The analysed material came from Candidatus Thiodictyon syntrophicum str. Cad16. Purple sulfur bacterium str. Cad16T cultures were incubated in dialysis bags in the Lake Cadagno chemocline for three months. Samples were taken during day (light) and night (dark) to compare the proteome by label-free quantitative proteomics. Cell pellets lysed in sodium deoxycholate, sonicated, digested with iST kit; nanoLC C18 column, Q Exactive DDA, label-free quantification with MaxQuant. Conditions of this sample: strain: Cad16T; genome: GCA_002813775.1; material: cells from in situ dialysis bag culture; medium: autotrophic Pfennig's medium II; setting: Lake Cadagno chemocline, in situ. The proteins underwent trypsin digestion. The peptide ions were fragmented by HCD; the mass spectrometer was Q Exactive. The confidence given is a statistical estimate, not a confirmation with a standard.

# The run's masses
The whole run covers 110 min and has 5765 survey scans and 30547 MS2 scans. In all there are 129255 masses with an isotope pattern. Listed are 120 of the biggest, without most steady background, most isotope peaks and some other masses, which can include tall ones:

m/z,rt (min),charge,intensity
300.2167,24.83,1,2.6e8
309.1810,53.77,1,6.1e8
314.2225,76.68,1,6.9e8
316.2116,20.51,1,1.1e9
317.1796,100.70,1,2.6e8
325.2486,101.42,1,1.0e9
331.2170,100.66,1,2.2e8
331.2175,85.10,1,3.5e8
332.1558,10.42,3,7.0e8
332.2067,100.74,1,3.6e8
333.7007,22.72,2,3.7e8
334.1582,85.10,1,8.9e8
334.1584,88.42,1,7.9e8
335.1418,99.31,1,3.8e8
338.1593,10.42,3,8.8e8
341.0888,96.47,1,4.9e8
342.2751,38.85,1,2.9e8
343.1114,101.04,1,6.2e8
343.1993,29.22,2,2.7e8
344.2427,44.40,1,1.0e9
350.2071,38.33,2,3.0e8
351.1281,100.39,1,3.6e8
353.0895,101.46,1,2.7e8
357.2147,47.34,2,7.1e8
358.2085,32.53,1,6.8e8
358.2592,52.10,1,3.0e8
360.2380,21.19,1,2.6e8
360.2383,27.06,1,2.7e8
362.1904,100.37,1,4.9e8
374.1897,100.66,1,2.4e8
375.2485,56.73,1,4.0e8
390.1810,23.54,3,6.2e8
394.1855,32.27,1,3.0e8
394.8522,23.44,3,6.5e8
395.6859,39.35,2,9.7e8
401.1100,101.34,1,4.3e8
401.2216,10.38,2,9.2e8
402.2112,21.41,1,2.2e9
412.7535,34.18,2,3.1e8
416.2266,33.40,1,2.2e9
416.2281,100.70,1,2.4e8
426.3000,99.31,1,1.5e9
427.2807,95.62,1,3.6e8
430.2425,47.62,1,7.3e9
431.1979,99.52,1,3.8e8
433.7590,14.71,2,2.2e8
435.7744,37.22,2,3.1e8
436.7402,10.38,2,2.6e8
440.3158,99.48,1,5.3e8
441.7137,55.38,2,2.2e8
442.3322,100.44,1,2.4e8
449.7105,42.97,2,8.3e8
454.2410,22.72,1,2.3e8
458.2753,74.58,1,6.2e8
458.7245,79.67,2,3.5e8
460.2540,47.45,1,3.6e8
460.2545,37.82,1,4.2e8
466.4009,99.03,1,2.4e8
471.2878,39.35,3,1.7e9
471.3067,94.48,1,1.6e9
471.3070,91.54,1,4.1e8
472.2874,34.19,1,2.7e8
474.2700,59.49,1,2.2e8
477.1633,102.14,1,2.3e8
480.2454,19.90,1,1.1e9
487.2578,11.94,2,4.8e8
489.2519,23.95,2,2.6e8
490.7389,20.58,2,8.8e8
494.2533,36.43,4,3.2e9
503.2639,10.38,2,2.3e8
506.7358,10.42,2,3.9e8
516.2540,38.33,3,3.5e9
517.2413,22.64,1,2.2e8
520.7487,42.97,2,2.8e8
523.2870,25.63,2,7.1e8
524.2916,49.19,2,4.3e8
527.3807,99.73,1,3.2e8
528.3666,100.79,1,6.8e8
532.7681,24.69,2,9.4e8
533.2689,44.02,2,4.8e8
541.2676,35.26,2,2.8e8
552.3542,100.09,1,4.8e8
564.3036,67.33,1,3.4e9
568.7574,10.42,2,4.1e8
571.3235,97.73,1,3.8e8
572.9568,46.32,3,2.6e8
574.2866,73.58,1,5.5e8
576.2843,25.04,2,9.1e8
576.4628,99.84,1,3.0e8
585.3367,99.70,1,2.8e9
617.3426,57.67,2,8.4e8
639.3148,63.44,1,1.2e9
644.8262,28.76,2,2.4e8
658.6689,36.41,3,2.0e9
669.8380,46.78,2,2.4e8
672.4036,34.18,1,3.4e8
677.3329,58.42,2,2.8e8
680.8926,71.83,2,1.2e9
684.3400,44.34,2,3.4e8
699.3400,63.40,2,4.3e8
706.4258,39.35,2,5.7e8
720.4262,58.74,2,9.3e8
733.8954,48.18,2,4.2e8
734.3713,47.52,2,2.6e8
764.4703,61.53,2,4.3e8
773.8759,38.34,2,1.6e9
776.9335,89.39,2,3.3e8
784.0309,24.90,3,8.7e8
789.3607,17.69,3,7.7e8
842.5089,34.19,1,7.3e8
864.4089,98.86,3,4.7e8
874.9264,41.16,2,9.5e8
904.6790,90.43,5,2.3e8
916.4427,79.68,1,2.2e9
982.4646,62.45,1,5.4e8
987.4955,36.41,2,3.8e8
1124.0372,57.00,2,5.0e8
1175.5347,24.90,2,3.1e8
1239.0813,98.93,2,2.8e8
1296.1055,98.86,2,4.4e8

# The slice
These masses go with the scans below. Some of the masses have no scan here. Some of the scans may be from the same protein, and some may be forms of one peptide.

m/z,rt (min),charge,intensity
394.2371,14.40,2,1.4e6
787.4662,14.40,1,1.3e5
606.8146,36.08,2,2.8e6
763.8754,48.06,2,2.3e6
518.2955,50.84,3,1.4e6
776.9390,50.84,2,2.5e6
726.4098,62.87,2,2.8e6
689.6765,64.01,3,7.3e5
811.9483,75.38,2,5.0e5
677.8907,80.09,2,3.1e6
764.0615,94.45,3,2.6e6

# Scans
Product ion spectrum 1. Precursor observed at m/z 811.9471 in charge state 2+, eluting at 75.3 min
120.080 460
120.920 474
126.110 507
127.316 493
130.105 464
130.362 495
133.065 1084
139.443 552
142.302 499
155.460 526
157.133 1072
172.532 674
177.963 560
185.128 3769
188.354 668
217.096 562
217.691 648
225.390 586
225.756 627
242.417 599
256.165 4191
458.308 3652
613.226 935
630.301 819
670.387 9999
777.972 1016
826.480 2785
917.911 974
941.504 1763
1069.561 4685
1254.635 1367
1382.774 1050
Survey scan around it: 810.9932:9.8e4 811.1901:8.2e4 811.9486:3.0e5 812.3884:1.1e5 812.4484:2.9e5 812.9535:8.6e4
Suggested sequence: ALALGQGADGVPDGLLR, 0.99
Annotation: 670.387 y6 | 1069.561 y11 | 256.165 b3 | 185.128 b2 | 458.308 y4 | 826.480 y8 | 941.504 y9 | 1254.635 y13 | 157.133 a2

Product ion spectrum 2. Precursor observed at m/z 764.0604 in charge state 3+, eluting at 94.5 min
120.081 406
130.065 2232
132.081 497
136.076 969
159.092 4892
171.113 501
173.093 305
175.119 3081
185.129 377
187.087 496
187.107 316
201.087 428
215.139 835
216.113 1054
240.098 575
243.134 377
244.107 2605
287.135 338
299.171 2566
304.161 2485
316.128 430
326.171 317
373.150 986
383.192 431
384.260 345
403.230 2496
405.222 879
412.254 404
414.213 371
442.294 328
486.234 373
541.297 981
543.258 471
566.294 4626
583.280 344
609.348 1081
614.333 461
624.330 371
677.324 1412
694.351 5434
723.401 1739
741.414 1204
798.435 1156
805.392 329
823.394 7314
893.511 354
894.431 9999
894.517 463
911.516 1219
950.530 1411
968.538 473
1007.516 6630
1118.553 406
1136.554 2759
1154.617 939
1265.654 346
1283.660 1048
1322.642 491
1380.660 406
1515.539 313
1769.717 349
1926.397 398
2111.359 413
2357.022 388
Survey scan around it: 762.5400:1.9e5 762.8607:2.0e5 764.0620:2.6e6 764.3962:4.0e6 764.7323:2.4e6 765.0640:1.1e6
Suggested sequence: LGQLETVGLGWELAEQYVER, 0.99
Annotation: 894.431 y7 | 823.394 y6 | 1007.516 y8 | 694.351 y5 | 159.092 imm(W) | 566.294 y4 | 175.119 y1 | 1136.554 y9 | 244.107 GW internal | 299.171 b3 | 403.230 y3 | 304.161 y2 | 723.401 b7-H2O | 677.324 y5-NH3 | 950.530 b10-H2O | 911.516 b9 | 741.414 b7 | 798.435 b8 | 216.113 GW-CO internal | 1283.660 b12 | 373.150 GWE internal | 541.297 b5 | 136.076 imm(Y) | 1154.617 b11 | 215.139 LE-CO internal | 171.113 b2 | 1322.642 y10 | 968.538 b10 | 316.128 WE internal | 201.087 AE internal | 1118.553 y9-H2O | 412.254 b4 | 185.129 LA internal | 243.134 LE internal | 486.234 LGWE internal | 414.213 GLGW internal | 624.330 b6-H2O | 893.511 b9-H2O | 1265.654 b12-H2O | 384.260 a4 | 287.135 y2-NH3 | 173.093 AE-CO internal

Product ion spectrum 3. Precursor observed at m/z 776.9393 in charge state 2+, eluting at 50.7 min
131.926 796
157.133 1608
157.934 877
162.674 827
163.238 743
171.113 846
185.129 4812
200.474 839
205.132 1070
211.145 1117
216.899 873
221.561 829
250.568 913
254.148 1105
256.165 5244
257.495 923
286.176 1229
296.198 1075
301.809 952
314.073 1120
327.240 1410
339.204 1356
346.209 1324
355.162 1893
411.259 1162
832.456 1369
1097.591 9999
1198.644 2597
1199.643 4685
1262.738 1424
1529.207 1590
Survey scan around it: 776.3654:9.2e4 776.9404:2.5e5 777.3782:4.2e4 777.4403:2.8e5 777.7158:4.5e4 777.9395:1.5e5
Suggested sequence: LAAVTPEQVQAVAQK, 0.90
Annotation: 1097.591 y10 | 256.165 b3 | 185.129 b2 | 1198.644 y11 | 355.162 PEQ internal | 157.133 a2 | 346.209 y3 | 171.113 AV internal

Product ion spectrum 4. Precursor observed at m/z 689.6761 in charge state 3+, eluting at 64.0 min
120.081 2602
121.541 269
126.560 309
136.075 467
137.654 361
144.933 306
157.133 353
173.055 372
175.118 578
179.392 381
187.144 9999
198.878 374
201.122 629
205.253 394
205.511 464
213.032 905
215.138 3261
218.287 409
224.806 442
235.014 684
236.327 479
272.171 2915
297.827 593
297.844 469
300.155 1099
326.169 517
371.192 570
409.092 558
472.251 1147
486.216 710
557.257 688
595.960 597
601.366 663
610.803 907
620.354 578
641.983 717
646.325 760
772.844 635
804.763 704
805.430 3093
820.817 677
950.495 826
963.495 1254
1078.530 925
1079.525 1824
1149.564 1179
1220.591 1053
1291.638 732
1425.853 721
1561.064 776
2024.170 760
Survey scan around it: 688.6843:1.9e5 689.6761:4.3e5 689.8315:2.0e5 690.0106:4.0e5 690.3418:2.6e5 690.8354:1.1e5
Suggested sequence: TLFDADLAAADGTPVHAEPR, 0.99
Annotation: 187.144 a2 | 215.138 b2 | 805.430 y7 | 272.171 y2 | 120.081 imm(F) | 963.495 y9 | 1149.564 y11 | 472.251 y4 | 300.155 ADL internal | 1220.591 y12 | 1078.530 y10 | 610.803 y12 2+ | 646.325 y13 2+ | 1291.638 y13 | 175.118 y1 | 371.192 ADLA internal | 173.055 DG internal

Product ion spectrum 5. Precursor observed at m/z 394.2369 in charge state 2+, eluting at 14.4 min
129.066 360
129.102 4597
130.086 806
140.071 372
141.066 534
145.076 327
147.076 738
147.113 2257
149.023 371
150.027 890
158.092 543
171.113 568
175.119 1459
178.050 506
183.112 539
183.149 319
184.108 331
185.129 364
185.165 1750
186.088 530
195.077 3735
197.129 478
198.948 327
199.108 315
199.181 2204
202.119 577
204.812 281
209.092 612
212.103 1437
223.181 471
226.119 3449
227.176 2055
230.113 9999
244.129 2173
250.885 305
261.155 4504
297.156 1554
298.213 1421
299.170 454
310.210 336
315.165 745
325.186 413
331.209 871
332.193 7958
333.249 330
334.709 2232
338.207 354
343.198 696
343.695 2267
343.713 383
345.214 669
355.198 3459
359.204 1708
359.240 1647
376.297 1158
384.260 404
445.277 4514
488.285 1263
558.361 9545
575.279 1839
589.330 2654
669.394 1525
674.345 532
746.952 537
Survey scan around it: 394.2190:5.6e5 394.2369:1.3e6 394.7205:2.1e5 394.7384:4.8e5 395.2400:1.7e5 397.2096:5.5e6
Suggested sequence: TQLIANK, 0.99
Annotation: 230.113 b2 | 558.361 y5 | 332.193 y3 | 129.102 y1-H2O | 445.277 y4 | 261.155 y2 | 147.113 y1 | 199.181 LI-CO internal | 244.129 y2-NH3 | 227.176 LI internal | 669.394 y6-NH3 | 212.103 b2-H2O | 298.213 LIA internal | 130.086 y1-NH3 | 315.165 y3-NH3 | 343.198 b3 | 202.119 a2 | 158.092 AN-CO internal | 186.088 AN internal | 299.170 IAN internal | 325.186 b3-H2O | 343.713 y6 2+ | 185.129 IA internal

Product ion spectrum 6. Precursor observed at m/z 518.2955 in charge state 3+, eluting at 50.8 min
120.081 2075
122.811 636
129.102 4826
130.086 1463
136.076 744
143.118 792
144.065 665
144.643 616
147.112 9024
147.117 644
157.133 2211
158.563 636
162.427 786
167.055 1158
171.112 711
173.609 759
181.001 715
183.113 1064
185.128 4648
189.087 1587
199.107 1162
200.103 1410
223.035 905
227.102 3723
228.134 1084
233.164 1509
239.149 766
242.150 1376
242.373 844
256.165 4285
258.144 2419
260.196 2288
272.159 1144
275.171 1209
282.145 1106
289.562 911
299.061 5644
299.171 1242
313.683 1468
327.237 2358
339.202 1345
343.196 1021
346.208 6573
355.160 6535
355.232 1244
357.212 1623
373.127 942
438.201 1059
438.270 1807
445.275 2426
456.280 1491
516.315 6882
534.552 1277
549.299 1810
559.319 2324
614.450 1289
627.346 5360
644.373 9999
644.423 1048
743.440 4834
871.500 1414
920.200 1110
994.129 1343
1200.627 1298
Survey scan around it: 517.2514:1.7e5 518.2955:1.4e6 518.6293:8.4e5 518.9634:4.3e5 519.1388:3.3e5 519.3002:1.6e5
Same neutral mass as scan 3, in a different charge state and at about the same time. Recurring here: that scan's b2, b3 and y3.
Suggested sequence: LAAVTPEQVQAVAQK, 0.99
Annotation: 644.373 y6 | 147.112 y1 | 516.315 y5 | 346.208 y3 | 355.160 PEQ internal | 627.346 y6-NH3 | 743.440 y7 | 129.102 y1-H2O | 185.128 b2 | 256.165 b3 | 227.102 PE internal | 445.275 y4 | 258.144 y2-NH3 | 327.237 a4 | 157.133 a2 | 549.299 y10 2+ | 438.270 b5-H2O | 456.280 b5 | 130.086 y1-NH3 | 871.500 y8 | 200.103 QA internal | 242.150 AAV internal | 355.232 b4 | 299.171 VQA internal | 275.171 y2 | 199.107 TP internal | 272.159 AVT internal | 228.134 QV internal | 343.196 AAVT internal | 143.118 AV-CO internal | 173.609 y3 2+ | 171.112 AV internal

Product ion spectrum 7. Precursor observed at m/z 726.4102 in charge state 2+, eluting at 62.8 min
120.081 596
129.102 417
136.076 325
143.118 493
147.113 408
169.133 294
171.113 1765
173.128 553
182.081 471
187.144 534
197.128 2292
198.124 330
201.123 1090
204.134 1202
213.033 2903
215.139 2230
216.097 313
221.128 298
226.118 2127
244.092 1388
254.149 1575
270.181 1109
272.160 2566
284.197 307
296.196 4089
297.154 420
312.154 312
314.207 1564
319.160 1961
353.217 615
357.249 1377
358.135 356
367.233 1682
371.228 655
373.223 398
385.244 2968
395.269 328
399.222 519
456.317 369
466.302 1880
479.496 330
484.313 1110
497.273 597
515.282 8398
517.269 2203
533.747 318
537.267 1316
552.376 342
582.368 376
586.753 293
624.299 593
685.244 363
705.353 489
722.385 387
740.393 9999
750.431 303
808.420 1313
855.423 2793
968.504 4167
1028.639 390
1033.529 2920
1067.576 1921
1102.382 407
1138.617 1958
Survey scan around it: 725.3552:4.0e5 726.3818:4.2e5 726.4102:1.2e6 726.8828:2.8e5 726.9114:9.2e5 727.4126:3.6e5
Suggested sequence: LTVAVLDPQPVDGK, 0.99
Annotation: 740.393 y7 | 515.282 y5 | 968.504 y9 | 296.196 b3-H2O | 385.244 b4 | 855.423 y8 | 272.160 TVA internal | 197.128 b2-H2O | 215.139 b2 | 226.118 PQ internal | 319.160 y3 | 1138.617 y11 | 1067.576 y10 | 466.302 b5-H2O | 171.113 VA internal | 367.233 b4-H2O | 254.149 TVA-H2O internal | 314.207 b3 | 357.249 a4 | 537.267 PQPVD internal | 204.134 y2 | 484.313 b5 | 270.181 VAV internal | 201.123 TV internal | 371.228 TVAV internal | 497.273 y5-H2O | 173.128 TV-CO internal | 187.144 a2 | 399.222 AVLD internal | 143.118 VA-CO internal | 129.102 y1-H2O | 147.113 y1 | 722.385 y7-H2O | 456.317 a5 | 198.124 PQ-CO internal | 312.154 PVD internal | 284.197 AVL internal

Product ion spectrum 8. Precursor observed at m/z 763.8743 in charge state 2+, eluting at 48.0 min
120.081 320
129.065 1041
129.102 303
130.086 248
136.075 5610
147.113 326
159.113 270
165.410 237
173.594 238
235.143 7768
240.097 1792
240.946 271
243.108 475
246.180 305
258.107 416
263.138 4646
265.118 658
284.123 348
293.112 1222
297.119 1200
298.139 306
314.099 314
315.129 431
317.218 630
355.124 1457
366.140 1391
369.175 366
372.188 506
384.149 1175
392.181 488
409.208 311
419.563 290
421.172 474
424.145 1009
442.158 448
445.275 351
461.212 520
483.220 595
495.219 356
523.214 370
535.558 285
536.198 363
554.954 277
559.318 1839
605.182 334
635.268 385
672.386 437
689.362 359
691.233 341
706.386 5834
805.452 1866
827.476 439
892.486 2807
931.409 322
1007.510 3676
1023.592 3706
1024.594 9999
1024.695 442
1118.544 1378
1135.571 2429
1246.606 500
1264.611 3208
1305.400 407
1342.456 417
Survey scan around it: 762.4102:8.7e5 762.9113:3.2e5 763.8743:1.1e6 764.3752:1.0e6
Suggested sequence: VYEQDSVFNQAVK, 0.90
Annotation: 235.143 a2 | 706.386 y6 | 136.075 imm(Y) | 263.138 b2 | 1007.510 y9 | 1264.611 y11 | 892.486 y8 | 1135.571 y10 | 805.452 y7 | 559.318 y5 | 240.097 EQ-H2O internal | 1118.544 y10-NH3 | 293.112 YE internal | 265.118 YE-CO internal | 317.218 y3 | 461.212 FNQA internal | 1246.606 y11-H2O | 392.181 b3 | 243.108 NQ internal | 421.172 YEQ internal | 258.107 EQ internal | 635.268 b5 | 536.198 YEQD internal | 689.362 y6-NH3 | 445.275 y4 | 147.113 y1 | 120.081 imm(F) | 246.180 y2 | 129.102 y1-H2O | 130.086 y1-NH3

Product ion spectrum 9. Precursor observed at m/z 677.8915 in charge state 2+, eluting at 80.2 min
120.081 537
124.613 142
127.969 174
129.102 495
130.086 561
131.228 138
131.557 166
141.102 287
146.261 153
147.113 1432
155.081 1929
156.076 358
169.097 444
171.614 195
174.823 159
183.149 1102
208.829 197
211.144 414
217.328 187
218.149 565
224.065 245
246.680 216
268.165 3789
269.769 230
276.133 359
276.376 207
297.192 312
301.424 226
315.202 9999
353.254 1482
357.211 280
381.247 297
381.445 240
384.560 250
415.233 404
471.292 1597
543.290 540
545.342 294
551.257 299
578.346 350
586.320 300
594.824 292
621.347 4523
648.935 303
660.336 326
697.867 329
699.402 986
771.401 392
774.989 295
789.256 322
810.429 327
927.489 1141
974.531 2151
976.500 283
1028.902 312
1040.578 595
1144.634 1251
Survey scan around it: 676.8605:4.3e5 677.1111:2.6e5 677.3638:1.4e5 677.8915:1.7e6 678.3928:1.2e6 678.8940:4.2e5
Suggested sequence: LPGLFQLDGVPAK, 0.99
Annotation: 315.202 y3 | 621.347 y12 2+ | 268.165 b3 | 974.531 y9 | 155.081 PG internal | 471.292 y5 | 353.254 a4 | 147.113 y1 | 1144.634 y11 | 183.149 a2 | 699.402 y7 | 1040.578 b10 | 218.149 y2 | 130.086 y1-NH3 | 543.290 PGLFQ internal | 120.081 imm(F) | 129.102 y1-H2O | 169.097 PA internal | 211.144 b2 | 415.233 PGLF internal | 276.133 FQ internal | 810.429 y8-NH3 | 297.192 y3-H2O | 586.320 y6 | 381.247 b4 | 141.102 PA-CO internal

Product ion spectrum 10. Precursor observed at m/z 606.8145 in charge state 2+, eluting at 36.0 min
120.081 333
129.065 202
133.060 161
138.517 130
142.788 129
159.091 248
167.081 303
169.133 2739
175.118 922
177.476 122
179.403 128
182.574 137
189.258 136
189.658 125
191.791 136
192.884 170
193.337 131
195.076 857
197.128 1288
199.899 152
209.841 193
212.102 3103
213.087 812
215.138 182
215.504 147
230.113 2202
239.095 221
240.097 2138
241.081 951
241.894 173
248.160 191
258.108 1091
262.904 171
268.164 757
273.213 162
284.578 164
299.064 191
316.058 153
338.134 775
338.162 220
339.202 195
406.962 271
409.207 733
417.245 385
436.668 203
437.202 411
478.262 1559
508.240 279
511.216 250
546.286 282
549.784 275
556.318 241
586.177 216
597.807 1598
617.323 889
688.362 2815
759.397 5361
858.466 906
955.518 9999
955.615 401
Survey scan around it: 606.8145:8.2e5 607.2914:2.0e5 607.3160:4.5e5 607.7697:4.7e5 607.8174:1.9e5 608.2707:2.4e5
Suggested sequence: QEPVAAAELER, 0.99
Annotation: 955.518 y9 | 759.397 y7 | 688.362 y6 | 169.133 PV-CO internal | 230.113 a2 | 240.097 b2-H2O | 597.807 p-H2O 2+ | 478.262 y9 2+ | 197.128 PV internal | 258.108 b2 | 241.081 b2-NH3 | 175.118 y1 | 858.466 y8 | 617.323 y5 | 338.134 b3-NH3 | 268.164 PVA internal | 437.202 b4-NH3 | 417.245 y3 | 546.286 y4 | 508.240 b5-NH3 | 339.202 PVAA internal

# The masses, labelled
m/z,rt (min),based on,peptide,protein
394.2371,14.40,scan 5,TQLIANK,Peptidase M16 (A0A2K8UBG6)
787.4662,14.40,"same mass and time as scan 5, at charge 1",TQLIANK,Peptidase M16 (A0A2K8UBG6)
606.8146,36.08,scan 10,QEPVAAAELER,Peptidase M16 (A0A2K8UBG6)
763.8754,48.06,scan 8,VYEQDSVFNQAVK,Peptidase M16 (A0A2K8UBG6)
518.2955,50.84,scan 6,LAAVTPEQVQAVAQK,Peptidase M16 (A0A2K8UBG6)
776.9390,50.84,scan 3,LAAVTPEQVQAVAQK,Peptidase M16 (A0A2K8UBG6)
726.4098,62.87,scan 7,LTVAVLDPQPVDGK,Peptidase M16 (A0A2K8UBG6)
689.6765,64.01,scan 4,TLFDADLAAADGTPVHAEPR,Helicase (A0A2K8UE00)
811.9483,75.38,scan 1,ALALGQGADGVPDGLLR,Helicase (A0A2K8UE00)
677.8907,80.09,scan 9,LPGLFQLDGVPAK,Peptidase M16 (A0A2K8UBG6)
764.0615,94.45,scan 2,LGQLETVGLGWELAEQYVER,Peptidase M16 (A0A2K8UBG6)

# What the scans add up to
- Scans 1 and 4: 2 peptides of Helicase (THSYN_24540, A0A2K8UE00, Candidatus Thiodictyon). These scans cover residues 935-954 and 1030-1046 of its 1062 residues.
- Scans 2, 3, 5, 6, 7, 8, 9 and 10: 7 peptides of Peptidase M16 (THSYN_19610, A0A2K8UBG6, Candidatus Thiodictyon). These scans cover residues 332-344, 364-374, 377-431 and 438-451 of its 467 residues.